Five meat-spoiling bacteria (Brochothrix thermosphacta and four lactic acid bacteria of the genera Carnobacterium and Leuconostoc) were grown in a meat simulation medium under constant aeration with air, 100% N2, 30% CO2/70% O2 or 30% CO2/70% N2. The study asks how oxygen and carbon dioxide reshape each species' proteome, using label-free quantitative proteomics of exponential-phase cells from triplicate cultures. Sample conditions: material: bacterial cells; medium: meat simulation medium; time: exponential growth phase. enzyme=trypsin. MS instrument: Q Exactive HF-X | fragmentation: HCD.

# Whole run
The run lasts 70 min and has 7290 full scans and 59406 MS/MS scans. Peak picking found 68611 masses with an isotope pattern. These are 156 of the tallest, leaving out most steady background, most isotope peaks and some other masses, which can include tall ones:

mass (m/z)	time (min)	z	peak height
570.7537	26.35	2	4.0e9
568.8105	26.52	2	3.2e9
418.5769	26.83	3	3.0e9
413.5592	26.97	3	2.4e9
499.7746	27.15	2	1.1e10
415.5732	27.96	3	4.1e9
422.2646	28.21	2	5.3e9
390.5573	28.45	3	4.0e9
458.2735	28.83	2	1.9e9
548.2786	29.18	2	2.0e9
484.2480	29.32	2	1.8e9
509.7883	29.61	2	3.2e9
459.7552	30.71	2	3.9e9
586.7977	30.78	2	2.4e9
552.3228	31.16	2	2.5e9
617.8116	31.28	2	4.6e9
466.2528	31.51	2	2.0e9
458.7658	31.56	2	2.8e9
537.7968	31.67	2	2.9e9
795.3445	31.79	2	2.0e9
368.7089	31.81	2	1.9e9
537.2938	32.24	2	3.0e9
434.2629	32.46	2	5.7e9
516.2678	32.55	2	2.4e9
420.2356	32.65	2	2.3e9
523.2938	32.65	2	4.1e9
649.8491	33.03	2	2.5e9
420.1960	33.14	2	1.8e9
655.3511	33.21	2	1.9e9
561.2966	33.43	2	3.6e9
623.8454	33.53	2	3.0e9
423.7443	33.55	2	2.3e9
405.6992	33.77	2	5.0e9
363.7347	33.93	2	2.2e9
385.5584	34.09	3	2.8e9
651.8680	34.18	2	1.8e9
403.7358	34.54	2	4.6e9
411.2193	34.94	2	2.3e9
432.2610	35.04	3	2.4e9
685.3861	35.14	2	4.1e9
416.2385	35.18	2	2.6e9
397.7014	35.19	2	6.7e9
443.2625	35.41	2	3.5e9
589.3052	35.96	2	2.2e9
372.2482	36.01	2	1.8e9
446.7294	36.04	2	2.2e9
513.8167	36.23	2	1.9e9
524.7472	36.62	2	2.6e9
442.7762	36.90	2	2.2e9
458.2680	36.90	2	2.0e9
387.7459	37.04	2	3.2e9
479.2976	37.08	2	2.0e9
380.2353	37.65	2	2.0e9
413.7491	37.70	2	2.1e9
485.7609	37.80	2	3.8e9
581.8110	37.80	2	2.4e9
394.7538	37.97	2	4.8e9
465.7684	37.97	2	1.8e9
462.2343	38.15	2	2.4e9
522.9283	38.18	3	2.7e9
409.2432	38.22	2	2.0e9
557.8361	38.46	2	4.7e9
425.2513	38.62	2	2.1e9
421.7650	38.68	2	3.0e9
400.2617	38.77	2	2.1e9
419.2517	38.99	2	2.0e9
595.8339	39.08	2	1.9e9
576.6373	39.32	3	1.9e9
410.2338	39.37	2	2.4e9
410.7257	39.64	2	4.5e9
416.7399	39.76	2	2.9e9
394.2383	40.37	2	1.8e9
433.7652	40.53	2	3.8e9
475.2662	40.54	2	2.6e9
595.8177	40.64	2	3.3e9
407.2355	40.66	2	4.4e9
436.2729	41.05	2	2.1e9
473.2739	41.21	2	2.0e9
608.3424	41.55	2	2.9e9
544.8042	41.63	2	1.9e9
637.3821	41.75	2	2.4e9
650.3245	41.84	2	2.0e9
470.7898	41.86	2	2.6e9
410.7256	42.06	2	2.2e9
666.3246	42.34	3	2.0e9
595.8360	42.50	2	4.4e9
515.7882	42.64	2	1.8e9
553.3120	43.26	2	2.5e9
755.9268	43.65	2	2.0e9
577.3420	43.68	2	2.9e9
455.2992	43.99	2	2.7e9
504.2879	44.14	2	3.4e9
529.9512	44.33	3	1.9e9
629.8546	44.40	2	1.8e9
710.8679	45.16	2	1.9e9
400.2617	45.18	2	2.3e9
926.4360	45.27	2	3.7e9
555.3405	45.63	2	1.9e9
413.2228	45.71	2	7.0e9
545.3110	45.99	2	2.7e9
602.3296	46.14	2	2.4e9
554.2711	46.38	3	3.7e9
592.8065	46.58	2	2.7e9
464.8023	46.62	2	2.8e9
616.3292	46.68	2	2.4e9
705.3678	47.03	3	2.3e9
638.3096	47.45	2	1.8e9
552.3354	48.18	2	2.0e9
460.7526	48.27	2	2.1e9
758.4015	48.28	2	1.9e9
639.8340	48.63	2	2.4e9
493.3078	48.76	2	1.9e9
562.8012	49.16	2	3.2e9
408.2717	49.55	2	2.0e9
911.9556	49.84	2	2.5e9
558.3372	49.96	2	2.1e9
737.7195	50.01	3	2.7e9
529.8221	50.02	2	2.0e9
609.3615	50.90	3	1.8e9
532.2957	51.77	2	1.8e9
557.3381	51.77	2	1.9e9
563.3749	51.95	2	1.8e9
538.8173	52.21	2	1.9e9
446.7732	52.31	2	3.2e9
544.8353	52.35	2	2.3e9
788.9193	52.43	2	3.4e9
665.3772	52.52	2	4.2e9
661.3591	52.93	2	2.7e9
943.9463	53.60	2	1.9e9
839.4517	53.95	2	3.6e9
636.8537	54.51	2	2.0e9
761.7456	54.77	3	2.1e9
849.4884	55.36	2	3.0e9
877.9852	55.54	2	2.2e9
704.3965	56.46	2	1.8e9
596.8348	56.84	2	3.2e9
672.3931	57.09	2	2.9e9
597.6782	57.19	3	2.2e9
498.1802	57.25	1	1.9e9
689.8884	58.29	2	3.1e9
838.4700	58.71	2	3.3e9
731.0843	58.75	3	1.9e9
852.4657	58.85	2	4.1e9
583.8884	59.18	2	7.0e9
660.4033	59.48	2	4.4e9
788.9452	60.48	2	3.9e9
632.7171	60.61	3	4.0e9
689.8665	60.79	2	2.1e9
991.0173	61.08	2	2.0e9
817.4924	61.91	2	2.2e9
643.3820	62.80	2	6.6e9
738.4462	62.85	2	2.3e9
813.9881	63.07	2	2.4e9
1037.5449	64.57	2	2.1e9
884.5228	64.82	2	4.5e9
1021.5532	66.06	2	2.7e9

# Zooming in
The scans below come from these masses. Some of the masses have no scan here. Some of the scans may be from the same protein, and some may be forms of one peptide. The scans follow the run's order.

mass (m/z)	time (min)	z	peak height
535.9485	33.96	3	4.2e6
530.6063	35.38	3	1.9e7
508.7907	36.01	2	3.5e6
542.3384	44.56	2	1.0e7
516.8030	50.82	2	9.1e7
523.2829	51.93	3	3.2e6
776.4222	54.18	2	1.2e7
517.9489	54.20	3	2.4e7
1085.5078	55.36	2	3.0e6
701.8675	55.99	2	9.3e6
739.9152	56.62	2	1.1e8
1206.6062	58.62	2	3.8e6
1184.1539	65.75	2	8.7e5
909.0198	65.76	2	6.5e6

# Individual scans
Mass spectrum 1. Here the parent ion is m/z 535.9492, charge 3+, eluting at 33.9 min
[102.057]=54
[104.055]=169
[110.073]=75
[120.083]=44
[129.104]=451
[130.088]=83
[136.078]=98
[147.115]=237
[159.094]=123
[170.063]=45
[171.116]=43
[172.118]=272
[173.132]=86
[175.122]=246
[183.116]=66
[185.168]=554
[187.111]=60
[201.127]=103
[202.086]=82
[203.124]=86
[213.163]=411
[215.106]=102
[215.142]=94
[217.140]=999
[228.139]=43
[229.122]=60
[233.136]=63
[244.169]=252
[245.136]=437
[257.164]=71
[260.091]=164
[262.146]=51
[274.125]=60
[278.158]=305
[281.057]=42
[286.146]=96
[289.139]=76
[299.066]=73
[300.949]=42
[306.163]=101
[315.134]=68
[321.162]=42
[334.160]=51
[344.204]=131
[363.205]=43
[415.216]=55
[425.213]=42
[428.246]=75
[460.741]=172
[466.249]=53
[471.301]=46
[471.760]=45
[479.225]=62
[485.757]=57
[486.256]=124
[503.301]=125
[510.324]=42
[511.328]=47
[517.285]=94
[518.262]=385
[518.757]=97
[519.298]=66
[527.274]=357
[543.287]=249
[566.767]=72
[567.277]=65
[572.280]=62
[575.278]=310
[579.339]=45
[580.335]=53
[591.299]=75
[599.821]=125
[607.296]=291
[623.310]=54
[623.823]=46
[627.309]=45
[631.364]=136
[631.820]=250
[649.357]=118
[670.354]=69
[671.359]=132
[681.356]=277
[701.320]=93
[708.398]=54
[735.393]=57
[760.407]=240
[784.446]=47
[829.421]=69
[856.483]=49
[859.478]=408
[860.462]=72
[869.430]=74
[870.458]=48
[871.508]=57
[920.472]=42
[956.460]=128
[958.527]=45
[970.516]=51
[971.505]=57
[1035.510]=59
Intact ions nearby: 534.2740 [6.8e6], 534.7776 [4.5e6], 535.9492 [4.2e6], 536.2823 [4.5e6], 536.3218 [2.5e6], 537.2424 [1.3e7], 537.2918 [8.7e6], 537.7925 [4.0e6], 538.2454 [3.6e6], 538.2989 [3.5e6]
Proposed peptide: MIVLNN[Deamidated]GQKPM[Oxidation]STR, very strong, 98%
From: DUF262 domain-containing protein (CNY62_09885, A0A291KHV5)
Ion assignments: {"175.12": "y1", "363.21": "y3", "607.30": "y5", "735.39": "y6", "920.47": "y8", "460.74": "y8(2+)", "1035.51": "y9", "575.28": "y10(2+)", "631.82": "y11(2+)", "681.36": "y12(2+)", "245.14": "b2", "344.20": "b3", "971.51": "y9-CH4SO", "566.77": "y10-NH3(2+)", "599.82": "y11-CH4SO(2+)", "623.31": "y11-NH3(2+)", "649.36": "y12-CH4SO(2+)", "217.14": "a2", "104.06": "M immonium"}

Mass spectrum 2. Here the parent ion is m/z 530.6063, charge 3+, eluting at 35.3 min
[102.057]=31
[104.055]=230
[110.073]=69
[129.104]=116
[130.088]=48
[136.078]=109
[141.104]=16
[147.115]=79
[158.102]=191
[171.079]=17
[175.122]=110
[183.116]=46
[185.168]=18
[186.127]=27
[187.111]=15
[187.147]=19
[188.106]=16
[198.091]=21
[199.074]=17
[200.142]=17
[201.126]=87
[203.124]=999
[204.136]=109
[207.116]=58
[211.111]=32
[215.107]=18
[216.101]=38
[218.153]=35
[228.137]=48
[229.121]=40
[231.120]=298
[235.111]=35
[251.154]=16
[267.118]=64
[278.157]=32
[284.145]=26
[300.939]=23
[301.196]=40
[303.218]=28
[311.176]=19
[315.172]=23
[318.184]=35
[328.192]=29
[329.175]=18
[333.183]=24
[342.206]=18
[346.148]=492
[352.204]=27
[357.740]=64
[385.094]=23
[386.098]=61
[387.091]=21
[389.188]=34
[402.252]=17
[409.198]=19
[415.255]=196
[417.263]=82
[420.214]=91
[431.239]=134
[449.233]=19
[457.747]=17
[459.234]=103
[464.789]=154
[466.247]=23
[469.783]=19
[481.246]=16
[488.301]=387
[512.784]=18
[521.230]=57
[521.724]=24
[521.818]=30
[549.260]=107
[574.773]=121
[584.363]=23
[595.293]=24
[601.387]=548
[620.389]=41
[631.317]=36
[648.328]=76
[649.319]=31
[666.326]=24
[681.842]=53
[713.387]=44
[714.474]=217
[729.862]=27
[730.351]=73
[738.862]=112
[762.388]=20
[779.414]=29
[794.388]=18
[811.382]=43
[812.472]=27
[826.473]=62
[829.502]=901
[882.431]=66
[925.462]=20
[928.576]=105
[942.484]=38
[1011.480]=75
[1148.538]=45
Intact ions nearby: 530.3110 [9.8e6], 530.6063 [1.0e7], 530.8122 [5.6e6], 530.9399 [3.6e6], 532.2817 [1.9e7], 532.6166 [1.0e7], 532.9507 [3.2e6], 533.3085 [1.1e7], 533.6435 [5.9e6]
Proposed peptide: INTLHEAYVESEGK, very strong, 99%
From: DUF262 domain-containing protein (CNY62_09885, A0A291KHV5)
Ion assignments: {"147.12": "y1", "204.14": "y2", "333.18": "y3", "420.21": "y4", "549.26": "y5", "648.33": "y6", "882.43": "y8", "1011.48": "y9", "1148.54": "y10", "574.77": "y10(2+)", "631.32": "y11(2+)", "681.84": "y12(2+)", "738.86": "y13(2+)", "228.14": "b2", "779.41": "b7", "942.48": "b8", "129.10": "y1-H2O", "130.09": "y1-NH3", "186.13": "y2-H2O", "187.11": "y2-NH3", "315.17": "y3-H2O", "729.86": "y13-H2O(2+)", "730.35": "y13-NH3(2+)", "211.11": "b2-NH3", "311.18": "b3-H2O", "762.39": "b7-NH3", "925.46": "b8-NH3", "200.14": "a2", "301.20": "a3", "102.06": "E immonium", "110.07": "H immonium", "136.08": "Y immonium"}
Further peaks fit a co-eluting peptide: MVDIIANKR/2 at m/z 530.31, with y1 175.12, b2 231.12, y2 303.22, b3 346.15, y3 417.26, b4 459.23, y4 488.30, y5 601.39, y6 714.47, y7 829.50, y8 928.58

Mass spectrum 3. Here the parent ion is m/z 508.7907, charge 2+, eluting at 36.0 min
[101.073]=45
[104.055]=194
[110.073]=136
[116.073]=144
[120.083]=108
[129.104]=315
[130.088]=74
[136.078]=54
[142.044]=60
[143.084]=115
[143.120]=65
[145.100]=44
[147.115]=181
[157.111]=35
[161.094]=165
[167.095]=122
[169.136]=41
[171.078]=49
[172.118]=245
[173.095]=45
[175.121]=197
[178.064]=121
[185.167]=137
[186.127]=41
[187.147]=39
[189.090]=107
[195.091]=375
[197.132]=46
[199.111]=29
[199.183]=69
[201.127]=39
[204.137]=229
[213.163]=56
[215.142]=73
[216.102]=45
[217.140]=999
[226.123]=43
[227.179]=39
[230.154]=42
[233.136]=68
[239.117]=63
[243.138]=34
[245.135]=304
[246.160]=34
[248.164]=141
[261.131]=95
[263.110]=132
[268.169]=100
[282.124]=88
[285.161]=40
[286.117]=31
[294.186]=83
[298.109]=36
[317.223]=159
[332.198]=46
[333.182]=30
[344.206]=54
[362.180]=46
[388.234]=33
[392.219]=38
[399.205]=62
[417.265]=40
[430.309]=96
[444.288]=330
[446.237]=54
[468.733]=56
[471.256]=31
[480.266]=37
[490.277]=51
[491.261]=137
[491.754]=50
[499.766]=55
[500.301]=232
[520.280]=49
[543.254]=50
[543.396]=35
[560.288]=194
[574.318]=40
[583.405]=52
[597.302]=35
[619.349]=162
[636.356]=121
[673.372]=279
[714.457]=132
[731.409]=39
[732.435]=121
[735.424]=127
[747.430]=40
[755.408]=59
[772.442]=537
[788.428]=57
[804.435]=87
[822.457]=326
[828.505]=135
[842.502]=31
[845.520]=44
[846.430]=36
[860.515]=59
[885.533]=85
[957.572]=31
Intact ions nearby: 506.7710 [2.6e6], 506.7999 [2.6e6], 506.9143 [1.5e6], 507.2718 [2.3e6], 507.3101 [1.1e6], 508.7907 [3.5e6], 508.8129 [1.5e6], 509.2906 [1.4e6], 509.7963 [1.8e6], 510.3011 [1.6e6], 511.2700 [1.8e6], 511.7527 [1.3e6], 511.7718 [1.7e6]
Proposed peptide: MIVLNNGQK, very strong, 98%
From: DUF262 domain-containing protein (CNY62_09885, A0A291KHV5)
Ion assignments: {"147.12": "y1", "332.20": "y3", "560.29": "y5", "673.37": "y6", "772.44": "y7", "885.53": "y8", "245.14": "b2", "344.21": "b3", "129.10": "y1-H2O", "130.09": "y1-NH3", "217.14": "a2", "286.12": "int. NNG", "399.21": "int. LNNG", "101.07": "Q immonium", "104.06": "M immonium"}

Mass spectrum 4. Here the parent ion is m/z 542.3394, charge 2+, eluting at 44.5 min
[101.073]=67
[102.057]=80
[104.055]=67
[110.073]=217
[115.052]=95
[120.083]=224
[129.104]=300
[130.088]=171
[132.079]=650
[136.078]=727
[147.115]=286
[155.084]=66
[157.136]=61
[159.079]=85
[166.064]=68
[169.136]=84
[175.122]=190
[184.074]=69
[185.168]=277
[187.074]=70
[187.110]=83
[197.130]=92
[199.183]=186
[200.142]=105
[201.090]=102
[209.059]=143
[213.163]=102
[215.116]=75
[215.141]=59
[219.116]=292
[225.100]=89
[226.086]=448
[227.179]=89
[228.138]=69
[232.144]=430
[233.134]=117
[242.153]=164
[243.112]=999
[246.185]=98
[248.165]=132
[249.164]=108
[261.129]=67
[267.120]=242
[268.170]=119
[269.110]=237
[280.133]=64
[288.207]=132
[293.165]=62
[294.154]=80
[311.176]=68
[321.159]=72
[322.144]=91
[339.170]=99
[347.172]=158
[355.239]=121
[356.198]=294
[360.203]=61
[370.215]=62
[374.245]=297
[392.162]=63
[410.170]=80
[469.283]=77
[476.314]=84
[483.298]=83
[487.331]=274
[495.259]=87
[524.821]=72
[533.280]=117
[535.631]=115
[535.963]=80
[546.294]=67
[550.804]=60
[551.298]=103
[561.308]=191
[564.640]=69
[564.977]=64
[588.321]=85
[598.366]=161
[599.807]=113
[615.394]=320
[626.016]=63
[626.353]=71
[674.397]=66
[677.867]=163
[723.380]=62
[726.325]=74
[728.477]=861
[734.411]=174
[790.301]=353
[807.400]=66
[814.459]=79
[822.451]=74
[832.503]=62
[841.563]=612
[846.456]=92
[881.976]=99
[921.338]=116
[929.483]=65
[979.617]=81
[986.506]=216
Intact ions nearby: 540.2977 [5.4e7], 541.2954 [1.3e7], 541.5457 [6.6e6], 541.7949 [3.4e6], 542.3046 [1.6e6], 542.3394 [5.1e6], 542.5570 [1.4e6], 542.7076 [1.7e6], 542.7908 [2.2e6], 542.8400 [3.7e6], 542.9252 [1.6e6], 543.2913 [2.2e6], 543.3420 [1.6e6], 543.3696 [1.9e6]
Proposed peptide: NQIIQIGAVK, very strong, 99%
From: Putative DNA polymerase III subunit epsilon (BTBSAS_20074, A0A2X0QHY3)
Ion assignments: {"147.12": "y1", "246.19": "y2", "374.25": "y4", "487.33": "y5", "615.39": "y6", "728.48": "y7", "841.56": "y8", "243.11": "b2", "356.20": "b3", "469.28": "b4", "129.10": "y1-H2O", "130.09": "y1-NH3", "598.37": "y6-NH3", "225.10": "b2-H2O", "226.09": "b2-NH3", "339.17": "b3-NH3", "215.12": "a2", "228.14": "int. GAV", "242.15": "int. IGA", "355.24": "int. QII", "370.22": "int. QIGA", "483.30": "int. QIIQ", "101.07": "Q immonium"}

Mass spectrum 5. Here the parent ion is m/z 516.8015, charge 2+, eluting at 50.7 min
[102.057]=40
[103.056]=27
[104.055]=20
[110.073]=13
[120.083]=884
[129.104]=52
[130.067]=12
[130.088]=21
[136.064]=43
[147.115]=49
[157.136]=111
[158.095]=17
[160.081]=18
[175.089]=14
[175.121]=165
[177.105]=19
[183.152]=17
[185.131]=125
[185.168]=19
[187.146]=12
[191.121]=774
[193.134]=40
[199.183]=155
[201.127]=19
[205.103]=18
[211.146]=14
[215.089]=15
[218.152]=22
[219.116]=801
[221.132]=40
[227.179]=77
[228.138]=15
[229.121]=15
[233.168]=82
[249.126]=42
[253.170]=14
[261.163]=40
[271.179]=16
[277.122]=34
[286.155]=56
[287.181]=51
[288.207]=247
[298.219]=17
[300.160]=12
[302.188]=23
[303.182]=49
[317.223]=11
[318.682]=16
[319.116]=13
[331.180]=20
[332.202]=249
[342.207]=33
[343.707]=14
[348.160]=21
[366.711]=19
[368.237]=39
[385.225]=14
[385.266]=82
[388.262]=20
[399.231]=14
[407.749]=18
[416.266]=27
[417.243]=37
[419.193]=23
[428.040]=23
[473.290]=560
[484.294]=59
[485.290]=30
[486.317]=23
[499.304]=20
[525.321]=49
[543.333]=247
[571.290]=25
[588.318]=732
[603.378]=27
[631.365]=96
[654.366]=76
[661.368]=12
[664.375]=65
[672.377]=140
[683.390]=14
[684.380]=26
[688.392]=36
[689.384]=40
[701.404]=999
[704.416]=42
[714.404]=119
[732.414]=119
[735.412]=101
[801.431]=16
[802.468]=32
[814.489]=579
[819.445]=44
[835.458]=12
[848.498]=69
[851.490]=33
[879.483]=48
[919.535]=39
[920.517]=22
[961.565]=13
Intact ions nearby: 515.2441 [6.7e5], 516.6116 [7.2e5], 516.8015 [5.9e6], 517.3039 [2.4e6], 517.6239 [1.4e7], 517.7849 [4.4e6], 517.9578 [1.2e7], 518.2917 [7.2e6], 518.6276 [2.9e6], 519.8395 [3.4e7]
Proposed peptide: AFILDGIQR, very strong, 99%
From: DUF262 domain-containing protein (CNY62_09885, A0A291KHV5)
Ion assignments: {"175.12": "y1", "303.18": "y2", "416.27": "y3", "473.29": "y4", "588.32": "y5", "701.40": "y6", "814.49": "y7", "407.75": "y7(2+)", "961.57": "y8", "219.12": "b2", "332.20": "b3", "158.10": "y1-NH3", "286.16": "y2-NH3", "571.29": "y5-NH3", "683.39": "y6-H2O", "684.38": "y6-NH3", "399.23": "y7-NH3(2+)", "191.12": "a2", "199.18": "int. IL-CO", "201.13": "int. LD-CO", "227.18": "int. IL", "229.12": "int. LD", "233.17": "int. FI-CO", "261.16": "int. FI", "342.21": "int. ILD", "120.08": "F immonium"}
Further peaks fit a co-eluting peptide: IAIAFEAVAK/2 at m/z 516.82, with y1 147.12, b2 185.13, y2 218.15, b3 298.22, y3 317.22, y4 388.26, y6 664.38, y7 735.41, y8 848.50, y9 919.54

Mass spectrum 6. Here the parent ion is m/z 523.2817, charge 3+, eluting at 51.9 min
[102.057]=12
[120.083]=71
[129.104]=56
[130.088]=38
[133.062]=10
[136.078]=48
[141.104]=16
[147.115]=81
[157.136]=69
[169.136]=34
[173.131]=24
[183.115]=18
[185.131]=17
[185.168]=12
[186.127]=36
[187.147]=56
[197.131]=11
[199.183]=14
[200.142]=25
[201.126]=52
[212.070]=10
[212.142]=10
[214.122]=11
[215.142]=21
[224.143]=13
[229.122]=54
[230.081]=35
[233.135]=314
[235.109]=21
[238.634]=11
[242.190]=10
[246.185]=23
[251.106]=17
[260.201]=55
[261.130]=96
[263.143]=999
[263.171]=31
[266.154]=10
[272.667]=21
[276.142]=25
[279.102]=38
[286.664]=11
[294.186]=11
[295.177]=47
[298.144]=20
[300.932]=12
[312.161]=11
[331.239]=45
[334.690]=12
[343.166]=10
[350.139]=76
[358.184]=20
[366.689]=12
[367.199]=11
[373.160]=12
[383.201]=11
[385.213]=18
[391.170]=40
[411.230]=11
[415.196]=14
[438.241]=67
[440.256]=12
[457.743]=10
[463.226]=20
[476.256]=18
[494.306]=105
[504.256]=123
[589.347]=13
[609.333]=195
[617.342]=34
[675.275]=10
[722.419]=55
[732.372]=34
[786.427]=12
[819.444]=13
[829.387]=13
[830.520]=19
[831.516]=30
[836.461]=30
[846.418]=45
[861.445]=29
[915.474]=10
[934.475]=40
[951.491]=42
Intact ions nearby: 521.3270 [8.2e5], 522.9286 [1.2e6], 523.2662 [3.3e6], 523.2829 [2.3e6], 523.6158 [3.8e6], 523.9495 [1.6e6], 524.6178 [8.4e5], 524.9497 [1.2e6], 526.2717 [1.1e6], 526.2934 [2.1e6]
Proposed peptide: M[Oxidation]KDLIDNIDYALK, very strong, 99%
From: DUF262 domain-containing protein (CNY62_09885, A0A291KHV5)
Ion assignments: {"147.12": "y1", "260.20": "y2", "331.24": "y3", "494.31": "y4", "609.33": "y5", "722.42": "y6", "836.46": "y7", "951.49": "y8", "276.14": "b2", "391.17": "b3", "504.26": "b4", "617.34": "b5", "732.37": "b6", "366.69": "b6(2+)", "846.42": "b7", "129.10": "y1-H2O", "130.09": "y1-NH3", "242.19": "y2-H2O", "819.44": "y7-NH3", "212.14": "b2-CH4SO", "373.16": "b3-H2O", "440.26": "b4-CH4SO", "829.39": "b7-NH3", "415.20": "b7-NH3(2+)", "589.35": "a5", "343.17": "int. IDN", "350.14": "int. DYA", "463.23": "int. IDYA", "136.08": "Y immonium"}

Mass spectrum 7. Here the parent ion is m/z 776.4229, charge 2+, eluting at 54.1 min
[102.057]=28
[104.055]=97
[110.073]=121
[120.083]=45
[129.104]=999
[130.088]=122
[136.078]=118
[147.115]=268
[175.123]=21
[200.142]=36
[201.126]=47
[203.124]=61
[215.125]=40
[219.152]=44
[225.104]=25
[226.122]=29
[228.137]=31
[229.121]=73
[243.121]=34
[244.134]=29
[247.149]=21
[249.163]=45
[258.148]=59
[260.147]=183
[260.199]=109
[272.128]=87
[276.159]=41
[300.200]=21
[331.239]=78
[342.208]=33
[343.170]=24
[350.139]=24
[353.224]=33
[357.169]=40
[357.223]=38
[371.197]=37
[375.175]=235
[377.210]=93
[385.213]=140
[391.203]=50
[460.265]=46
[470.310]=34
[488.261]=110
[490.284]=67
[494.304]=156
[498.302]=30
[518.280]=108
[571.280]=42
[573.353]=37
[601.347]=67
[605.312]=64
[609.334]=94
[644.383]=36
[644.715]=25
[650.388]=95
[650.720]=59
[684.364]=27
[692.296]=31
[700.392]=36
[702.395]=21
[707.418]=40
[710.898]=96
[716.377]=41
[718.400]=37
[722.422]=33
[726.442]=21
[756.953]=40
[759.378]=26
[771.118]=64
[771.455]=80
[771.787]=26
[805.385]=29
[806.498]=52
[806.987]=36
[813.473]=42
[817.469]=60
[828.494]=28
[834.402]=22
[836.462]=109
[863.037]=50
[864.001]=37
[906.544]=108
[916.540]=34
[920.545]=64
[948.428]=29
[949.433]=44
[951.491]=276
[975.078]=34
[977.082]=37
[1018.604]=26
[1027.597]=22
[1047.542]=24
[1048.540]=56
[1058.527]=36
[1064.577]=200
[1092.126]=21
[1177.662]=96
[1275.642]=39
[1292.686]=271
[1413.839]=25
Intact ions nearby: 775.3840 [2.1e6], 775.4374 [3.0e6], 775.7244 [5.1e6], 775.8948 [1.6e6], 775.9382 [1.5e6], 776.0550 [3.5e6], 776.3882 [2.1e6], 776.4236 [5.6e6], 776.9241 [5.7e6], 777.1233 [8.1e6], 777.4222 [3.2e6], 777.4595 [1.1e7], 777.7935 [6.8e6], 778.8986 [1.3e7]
Against scan 6, the neutral mass is about 15.99 Da lighter. The peaks in common include scan 6's y1, y2, y3, y4, y5, y6, y7 and y8. Shifted by that mass: that scan's b2 to 260.15, b3 to 375.18, b4 to 488.26, b5 to 601.35, b6 to 716.38.
Proposed peptide: MKDLIDNIDYALK, very strong, 99%
From: DUF262 domain-containing protein (CNY62_09885, A0A291KHV5)
Ion assignments: {"147.12": "y1", "260.20": "y2", "331.24": "y3", "494.30": "y4", "609.33": "y5", "722.42": "y6", "836.46": "y7", "951.49": "y8", "1064.58": "y9", "1177.66": "y10", "1292.69": "y11", "710.90": "y12(2+)", "260.15": "b2", "375.18": "b3", "488.26": "b4", "601.35": "b5", "716.38": "b6", "1058.53": "b9", "129.10": "y1-H2O", "130.09": "y1-NH3", "1047.54": "y9-NH3", "243.12": "b2-NH3", "460.27": "a4", "573.35": "a5", "342.21": "int. DLI", "350.14": "int. DYA", "104.06": "M immonium", "136.08": "Y immonium"}

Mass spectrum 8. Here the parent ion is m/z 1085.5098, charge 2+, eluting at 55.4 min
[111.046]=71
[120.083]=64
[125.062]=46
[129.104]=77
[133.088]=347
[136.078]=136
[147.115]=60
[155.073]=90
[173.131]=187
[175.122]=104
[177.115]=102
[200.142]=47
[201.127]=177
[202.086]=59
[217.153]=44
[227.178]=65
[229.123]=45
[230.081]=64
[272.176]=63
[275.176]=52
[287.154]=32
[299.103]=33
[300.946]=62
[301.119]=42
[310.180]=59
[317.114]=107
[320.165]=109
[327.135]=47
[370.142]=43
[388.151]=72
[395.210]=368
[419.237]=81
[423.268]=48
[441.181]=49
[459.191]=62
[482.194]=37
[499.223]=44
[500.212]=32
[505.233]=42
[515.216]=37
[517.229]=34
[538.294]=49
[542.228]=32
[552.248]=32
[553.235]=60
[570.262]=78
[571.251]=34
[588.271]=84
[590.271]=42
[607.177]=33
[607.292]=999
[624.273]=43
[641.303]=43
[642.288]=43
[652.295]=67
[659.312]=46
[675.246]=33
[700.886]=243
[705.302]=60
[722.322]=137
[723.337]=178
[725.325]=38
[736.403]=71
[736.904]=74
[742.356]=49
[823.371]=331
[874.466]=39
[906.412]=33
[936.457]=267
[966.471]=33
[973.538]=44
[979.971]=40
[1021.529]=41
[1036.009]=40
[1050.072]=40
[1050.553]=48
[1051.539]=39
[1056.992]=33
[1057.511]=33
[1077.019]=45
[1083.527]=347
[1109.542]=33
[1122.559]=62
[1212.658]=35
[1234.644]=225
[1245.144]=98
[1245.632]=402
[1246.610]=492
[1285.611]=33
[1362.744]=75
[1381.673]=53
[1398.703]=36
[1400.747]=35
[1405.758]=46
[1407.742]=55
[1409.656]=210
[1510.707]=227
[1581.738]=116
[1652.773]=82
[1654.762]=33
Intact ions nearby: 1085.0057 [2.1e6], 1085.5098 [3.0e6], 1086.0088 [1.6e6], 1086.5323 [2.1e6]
Proposed peptide: DINDGC[Carbamidomethyl]IM[Oxidation]PSITIAFDDQK via the M+1 peak, strong, 90%
From: DUF262 domain-containing protein (CNY62_09885, A0A291KHV5)
Ion assignments: {"147.12": "y1", "275.18": "y2", "505.23": "y4", "652.30": "y5", "723.34": "y6", "1050.55": "y9", "1234.64": "y11", "1381.67": "y12", "1654.76": "y14", "229.12": "b2", "515.22": "b5", "675.25": "b6", "129.10": "y1-H2O", "201.13": "a2", "120.08": "F immonium"}

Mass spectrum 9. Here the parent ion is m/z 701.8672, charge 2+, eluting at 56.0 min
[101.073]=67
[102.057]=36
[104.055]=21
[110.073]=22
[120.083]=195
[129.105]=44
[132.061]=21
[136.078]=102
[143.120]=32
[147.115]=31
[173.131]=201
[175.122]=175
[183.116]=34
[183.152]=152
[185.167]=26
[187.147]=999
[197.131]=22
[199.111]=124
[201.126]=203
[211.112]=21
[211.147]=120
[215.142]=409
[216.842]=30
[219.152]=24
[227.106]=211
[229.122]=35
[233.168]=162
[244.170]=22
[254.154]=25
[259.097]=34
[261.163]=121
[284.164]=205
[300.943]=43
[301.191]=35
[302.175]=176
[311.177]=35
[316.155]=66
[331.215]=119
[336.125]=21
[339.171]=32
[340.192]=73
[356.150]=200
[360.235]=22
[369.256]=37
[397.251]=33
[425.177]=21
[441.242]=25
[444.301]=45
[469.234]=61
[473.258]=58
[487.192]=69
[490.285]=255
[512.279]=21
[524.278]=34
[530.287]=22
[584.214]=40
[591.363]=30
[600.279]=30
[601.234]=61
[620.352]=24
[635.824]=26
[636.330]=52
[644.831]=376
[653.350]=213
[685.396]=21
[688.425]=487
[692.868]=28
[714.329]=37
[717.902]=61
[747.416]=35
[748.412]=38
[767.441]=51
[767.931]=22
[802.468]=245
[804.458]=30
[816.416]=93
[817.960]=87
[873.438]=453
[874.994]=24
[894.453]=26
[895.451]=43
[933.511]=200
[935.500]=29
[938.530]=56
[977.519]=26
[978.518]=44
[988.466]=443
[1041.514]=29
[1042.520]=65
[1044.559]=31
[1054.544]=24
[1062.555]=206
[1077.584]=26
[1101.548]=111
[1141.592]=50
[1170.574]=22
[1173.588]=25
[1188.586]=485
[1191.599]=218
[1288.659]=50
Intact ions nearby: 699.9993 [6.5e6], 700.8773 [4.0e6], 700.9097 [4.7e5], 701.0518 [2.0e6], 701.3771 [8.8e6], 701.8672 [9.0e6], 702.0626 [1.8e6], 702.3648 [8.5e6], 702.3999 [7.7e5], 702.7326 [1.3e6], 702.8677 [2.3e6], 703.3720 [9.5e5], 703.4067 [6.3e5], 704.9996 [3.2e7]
Proposed peptide: TLSLDGYYPFAR, very strong, 99%
From: Putative DNA polymerase III subunit epsilon (BTBSAS_20074, A0A2X0QHY3)
Ion assignments: {"175.12": "y1", "490.29": "y4", "653.35": "y5", "816.42": "y6", "873.44": "y7", "988.47": "y8", "1101.55": "y9", "1188.59": "y10", "215.14": "b2", "302.18": "b3", "530.29": "b5", "473.26": "y4-NH3", "1170.57": "y10-H2O", "197.13": "b2-H2O", "284.16": "b3-H2O", "397.25": "b4-H2O", "512.28": "b5-H2O", "187.15": "a2", "173.13": "int. LS-CO", "183.12": "int. LS-H2O", "201.13": "int. LS", "229.12": "int. LD", "316.16": "int. SLD", "336.13": "int. DGY", "120.08": "F immonium", "136.08": "Y immonium"}
Further peaks fit a co-eluting peptide: LPEEMNPFLGVR/2 at m/z 701.38, with b2 211.15, y3 331.22, b3 340.19, y4 444.30, b4 469.23, b5 600.28, y6 688.43, y7 802.47, y8 933.51, y9 1062.56, y10 1191.60, y11 1288.66

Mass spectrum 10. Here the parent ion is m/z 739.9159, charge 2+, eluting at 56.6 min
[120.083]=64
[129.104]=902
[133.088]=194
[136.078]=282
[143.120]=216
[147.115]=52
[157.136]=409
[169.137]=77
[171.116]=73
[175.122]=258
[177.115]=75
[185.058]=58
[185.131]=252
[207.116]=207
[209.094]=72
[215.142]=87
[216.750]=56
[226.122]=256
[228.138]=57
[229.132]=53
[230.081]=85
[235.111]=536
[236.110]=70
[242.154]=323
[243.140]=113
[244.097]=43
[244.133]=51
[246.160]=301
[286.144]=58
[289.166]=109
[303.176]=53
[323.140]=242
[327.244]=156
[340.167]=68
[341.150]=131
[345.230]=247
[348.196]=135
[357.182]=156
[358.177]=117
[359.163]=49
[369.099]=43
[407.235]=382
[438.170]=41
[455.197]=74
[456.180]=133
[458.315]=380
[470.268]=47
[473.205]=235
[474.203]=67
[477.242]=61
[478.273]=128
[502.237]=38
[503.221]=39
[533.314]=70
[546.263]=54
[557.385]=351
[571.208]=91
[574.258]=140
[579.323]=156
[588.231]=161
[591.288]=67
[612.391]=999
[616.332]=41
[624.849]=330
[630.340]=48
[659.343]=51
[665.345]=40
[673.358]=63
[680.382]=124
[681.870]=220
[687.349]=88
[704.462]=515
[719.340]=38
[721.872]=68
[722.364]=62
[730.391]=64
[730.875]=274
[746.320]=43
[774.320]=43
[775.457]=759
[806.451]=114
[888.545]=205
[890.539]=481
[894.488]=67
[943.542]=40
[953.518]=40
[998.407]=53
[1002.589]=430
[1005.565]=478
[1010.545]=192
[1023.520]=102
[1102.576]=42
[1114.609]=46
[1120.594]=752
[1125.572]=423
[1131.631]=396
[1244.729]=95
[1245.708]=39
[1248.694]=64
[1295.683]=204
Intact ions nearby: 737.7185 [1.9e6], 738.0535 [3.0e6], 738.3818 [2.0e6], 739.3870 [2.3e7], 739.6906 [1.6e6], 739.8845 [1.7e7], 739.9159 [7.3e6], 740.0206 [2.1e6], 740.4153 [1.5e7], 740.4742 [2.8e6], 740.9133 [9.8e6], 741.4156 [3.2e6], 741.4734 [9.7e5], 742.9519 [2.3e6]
Proposed peptide: YAIENLYPLINR, very strong, 99%
From: DUF262 domain-containing protein (CNY62_09885, A0A291KHV5)
Ion assignments: {"175.12": "y1", "289.17": "y2", "612.39": "y5", "775.46": "y6", "888.55": "y7", "1002.59": "y8", "1131.63": "y9", "1244.73": "y10", "235.11": "b2", "348.20": "b3", "477.24": "b4", "591.29": "b5", "1114.61": "y9-NH3", "574.26": "b5-NH3", "687.35": "b6-NH3", "207.12": "a2", "357.18": "int. IEN", "470.27": "int. IENL", "136.08": "Y immonium"}
Further peaks fit a co-eluting peptide: DNKDDWFVLVAR/2 at m/z 739.39, with b2 230.08, y2 246.16, y3 345.23, b3 358.18, y4 458.32, b4 473.21, y5 557.39, b5 588.23, b6 774.32, y7 890.54, y8 1005.57, y9 1120.59, y10 1248.69

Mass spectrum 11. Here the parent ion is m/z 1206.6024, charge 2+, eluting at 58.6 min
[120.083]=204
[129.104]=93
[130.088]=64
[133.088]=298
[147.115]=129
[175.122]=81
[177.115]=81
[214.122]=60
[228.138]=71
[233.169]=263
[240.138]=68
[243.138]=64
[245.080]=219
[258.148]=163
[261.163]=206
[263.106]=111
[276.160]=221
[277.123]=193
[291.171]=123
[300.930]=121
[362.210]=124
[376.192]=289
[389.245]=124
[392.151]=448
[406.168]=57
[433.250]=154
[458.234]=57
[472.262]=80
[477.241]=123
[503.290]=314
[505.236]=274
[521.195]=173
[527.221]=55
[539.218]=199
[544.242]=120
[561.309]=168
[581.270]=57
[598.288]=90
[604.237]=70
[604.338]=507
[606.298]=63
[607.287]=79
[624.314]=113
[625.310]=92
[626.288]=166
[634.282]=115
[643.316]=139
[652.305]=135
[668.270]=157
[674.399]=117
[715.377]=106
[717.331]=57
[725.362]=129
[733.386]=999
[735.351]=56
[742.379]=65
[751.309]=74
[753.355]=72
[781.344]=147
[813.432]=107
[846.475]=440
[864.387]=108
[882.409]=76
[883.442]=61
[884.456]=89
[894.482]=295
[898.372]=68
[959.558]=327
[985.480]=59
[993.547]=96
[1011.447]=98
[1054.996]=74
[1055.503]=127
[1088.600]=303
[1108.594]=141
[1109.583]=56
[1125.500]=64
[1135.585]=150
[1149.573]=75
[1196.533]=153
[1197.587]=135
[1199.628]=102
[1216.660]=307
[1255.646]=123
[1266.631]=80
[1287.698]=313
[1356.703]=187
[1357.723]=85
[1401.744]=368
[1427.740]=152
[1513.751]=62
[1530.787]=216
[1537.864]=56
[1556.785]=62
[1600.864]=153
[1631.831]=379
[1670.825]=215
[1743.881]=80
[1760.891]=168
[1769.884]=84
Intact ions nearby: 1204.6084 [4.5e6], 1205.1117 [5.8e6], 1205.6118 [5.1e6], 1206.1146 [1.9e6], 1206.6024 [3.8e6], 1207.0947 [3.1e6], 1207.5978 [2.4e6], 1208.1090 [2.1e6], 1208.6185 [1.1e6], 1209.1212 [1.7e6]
Proposed peptide: IFDEFETENAQELIETNIEK, strong, 90%
From: DUF262 domain-containing protein (CNY62_09885, A0A291KHV5)
Ion assignments: {"147.12": "y1", "276.16": "y2", "389.25": "y3", "503.29": "y4", "604.34": "y5", "733.39": "y6", "846.48": "y7", "959.56": "y8", "1088.60": "y9", "1216.66": "y10", "1287.70": "y11", "1401.74": "y12", "1530.79": "y13", "1631.83": "y14", "1760.89": "y15", "261.16": "b2", "376.19": "b3", "505.24": "b4", "652.31": "b5", "882.41": "b7", "1011.45": "b8", "1125.50": "b9", "1196.53": "b10", "129.10": "y1-H2O", "130.09": "y1-NH3", "258.15": "y2-H2O", "715.38": "y6-H2O", "1199.63": "y10-NH3", "1513.75": "y13-NH3", "864.39": "b7-H2O", "233.17": "a2", "477.24": "a4", "624.31": "a5", "1197.59": "prec-H2O(2+)", "228.14": "int. NI", "243.14": "int. EL", "245.08": "int. DE", "263.11": "int. FD", "277.12": "int. EF", "392.15": "int. FDE", "406.17": "int. EFE", "458.23": "int. IETN", "521.20": "int. DEFE", "539.22": "int. FDEF", "120.08": "F immonium"}

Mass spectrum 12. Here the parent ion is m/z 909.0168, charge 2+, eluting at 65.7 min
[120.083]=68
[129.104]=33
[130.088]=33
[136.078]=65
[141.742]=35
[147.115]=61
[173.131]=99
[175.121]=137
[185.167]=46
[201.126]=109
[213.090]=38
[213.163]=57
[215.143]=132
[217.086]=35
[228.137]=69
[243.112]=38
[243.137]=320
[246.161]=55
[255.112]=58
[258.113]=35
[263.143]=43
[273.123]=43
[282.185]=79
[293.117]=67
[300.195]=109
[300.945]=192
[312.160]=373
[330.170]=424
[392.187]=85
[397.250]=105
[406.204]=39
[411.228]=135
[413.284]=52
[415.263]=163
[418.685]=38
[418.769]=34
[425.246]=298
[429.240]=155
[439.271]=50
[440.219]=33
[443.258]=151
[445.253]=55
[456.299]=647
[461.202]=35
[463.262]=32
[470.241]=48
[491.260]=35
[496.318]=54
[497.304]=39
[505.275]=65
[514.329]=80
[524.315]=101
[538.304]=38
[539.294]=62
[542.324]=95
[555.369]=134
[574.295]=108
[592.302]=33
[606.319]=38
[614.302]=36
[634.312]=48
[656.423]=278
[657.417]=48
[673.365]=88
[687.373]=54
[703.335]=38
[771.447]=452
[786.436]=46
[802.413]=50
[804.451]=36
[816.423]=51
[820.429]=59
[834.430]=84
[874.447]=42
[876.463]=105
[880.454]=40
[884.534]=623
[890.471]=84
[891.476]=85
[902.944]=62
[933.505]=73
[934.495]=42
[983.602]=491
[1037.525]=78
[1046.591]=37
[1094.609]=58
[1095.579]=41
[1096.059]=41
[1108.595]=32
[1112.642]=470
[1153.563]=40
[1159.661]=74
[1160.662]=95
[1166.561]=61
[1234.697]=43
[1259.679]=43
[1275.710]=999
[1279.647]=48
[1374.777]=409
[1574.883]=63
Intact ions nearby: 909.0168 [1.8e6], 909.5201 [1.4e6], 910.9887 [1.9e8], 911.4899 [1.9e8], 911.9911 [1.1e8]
Proposed peptide: LESIVYEVIDTVPLAR, very strong, 99%
From: Putative DNA polymerase III subunit epsilon (BTBSAS_20074, A0A2X0QHY3)
Ion assignments: {"175.12": "y1", "246.16": "y2", "456.30": "y4", "555.37": "y5", "656.42": "y6", "771.45": "y7", "884.53": "y8", "983.60": "y9", "1112.64": "y10", "1275.71": "y11", "1374.78": "y12", "243.14": "b2", "330.17": "b3", "443.26": "b4", "542.32": "b5", "834.43": "b7", "933.51": "b8", "1046.59": "b9", "439.27": "y4-NH3", "312.16": "b3-H2O", "425.25": "b4-H2O", "524.32": "b5-H2O", "816.42": "b7-H2O", "215.14": "a2", "415.26": "a4", "514.33": "a5", "173.13": "int. SI-CO", "185.17": "int. IV-CO", "201.13": "int. SI", "213.16": "int. IV", "217.09": "int. ES", "263.14": "int. VY", "282.19": "int. PLA", "293.12": "int. YE", "300.20": "int. SIV", "392.19": "int. VYE", "429.24": "int. ESIV", "463.26": "int. SIVY", "491.26": "int. VYEV", "505.28": "int. IVYE", "136.08": "Y immonium"}

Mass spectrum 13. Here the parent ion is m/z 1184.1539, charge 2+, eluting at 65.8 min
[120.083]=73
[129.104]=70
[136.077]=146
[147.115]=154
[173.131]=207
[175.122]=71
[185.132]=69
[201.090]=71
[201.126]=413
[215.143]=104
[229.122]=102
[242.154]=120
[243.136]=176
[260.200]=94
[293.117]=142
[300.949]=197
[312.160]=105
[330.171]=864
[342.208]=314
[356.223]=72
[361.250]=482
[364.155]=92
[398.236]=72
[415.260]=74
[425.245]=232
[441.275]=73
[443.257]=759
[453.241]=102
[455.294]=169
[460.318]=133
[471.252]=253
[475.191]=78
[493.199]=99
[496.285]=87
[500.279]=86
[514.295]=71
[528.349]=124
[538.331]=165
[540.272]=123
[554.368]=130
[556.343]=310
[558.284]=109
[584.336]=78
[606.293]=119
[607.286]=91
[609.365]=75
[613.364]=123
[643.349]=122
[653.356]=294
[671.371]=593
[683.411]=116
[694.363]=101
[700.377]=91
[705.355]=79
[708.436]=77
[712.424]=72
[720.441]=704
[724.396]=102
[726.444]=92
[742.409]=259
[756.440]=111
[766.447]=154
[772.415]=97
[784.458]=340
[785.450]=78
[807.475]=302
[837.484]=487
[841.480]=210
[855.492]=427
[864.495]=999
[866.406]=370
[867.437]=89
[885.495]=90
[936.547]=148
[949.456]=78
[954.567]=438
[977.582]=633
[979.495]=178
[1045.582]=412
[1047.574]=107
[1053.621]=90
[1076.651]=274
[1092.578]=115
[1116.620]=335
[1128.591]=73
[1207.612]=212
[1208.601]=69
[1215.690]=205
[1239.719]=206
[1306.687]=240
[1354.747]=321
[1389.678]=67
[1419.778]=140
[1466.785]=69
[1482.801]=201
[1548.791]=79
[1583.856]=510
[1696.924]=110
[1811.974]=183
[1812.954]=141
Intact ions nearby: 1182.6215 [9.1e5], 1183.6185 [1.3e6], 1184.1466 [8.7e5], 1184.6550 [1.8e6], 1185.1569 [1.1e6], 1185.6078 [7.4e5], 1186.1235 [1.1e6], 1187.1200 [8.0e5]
Proposed peptide: SLELLDITQDYVIGSPYVTIK, very strong, 99%
From: DUF262 domain-containing protein (CNY62_09885, A0A291KHV5)
Ion assignments: {"147.12": "y1", "260.20": "y2", "361.25": "y3", "460.32": "y4", "720.44": "y6", "807.48": "y7", "864.50": "y8", "977.58": "y9", "1076.65": "y10", "1239.72": "y11", "1354.75": "y12", "1482.80": "y13", "1583.86": "y14", "1811.97": "y16", "201.13": "b2", "330.17": "b3", "443.26": "b4", "556.34": "b5", "671.37": "b6", "784.46": "b7", "1128.59": "b10", "129.10": "y1-H2O", "312.16": "b3-H2O", "425.25": "b4-H2O", "538.33": "b5-H2O", "653.36": "b6-H2O", "766.45": "b7-H2O", "173.13": "a2", "415.26": "a4", "528.35": "a5", "215.14": "int. IT", "229.12": "int. LD", "243.14": "int. LE", "342.21": "int. LLD", "356.22": "int. LEL", "455.29": "int. LLDI", "471.25": "int. ELLD", "136.08": "Y immonium"}

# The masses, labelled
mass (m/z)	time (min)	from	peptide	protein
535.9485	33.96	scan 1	MIVLNN[Deamidated]GQKPM[Oxidation]STR	DUF262 domain-containing protein (A0A291KHV5)
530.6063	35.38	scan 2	INTLHEAYVESEGK	DUF262 domain-containing protein (A0A291KHV5)
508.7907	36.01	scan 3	MIVLNNGQK	DUF262 domain-containing protein (A0A291KHV5)
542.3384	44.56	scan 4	NQIIQIGAVK	Putative DNA polymerase III subunit epsilon (A0A2X0QHY3)
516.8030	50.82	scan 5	AFILDGIQR	DUF262 domain-containing protein (A0A291KHV5)
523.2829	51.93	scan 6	M[Oxidation]KDLIDNIDYALK	DUF262 domain-containing protein (A0A291KHV5)
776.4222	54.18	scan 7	MKDLIDNIDYALK	DUF262 domain-containing protein (A0A291KHV5)
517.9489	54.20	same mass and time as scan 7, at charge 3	MKDLIDNIDYALK	DUF262 domain-containing protein (A0A291KHV5)
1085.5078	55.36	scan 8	DINDGC[Carbamidomethyl]IM[Oxidation]PSITIAFDDQK via the M+1 peak	DUF262 domain-containing protein (A0A291KHV5)
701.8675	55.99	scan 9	TLSLDGYYPFAR	Putative DNA polymerase III subunit epsilon (A0A2X0QHY3)
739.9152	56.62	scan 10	YAIENLYPLINR	DUF262 domain-containing protein (A0A291KHV5)
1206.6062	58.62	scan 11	IFDEFETENAQELIETNIEK	DUF262 domain-containing protein (A0A291KHV5)
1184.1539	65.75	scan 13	SLELLDITQDYVIGSPYVTIK	DUF262 domain-containing protein (A0A291KHV5)
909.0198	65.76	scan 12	LESIVYEVIDTVPLAR	Putative DNA polymerase III subunit epsilon (A0A2X0QHY3)

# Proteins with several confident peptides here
- Scans 1, 2, 3, 5, 6, 7, 8, 10, 11 and 13: 9 peptides of DUF262 domain-containing protein (CNY62_09885, A0A291KHV5). These scans cover residues 2-22, 27-38, 57-118, 142-155 and 294-306 of its 351 residues.
- Scans 4, 9 and 12: 3 peptides of Putative DNA polymerase III subunit epsilon (BTBSAS_20074, A0A2X0QHY3). These scans cover residues 49-58, 136-151 and 251-262 of its 359 residues.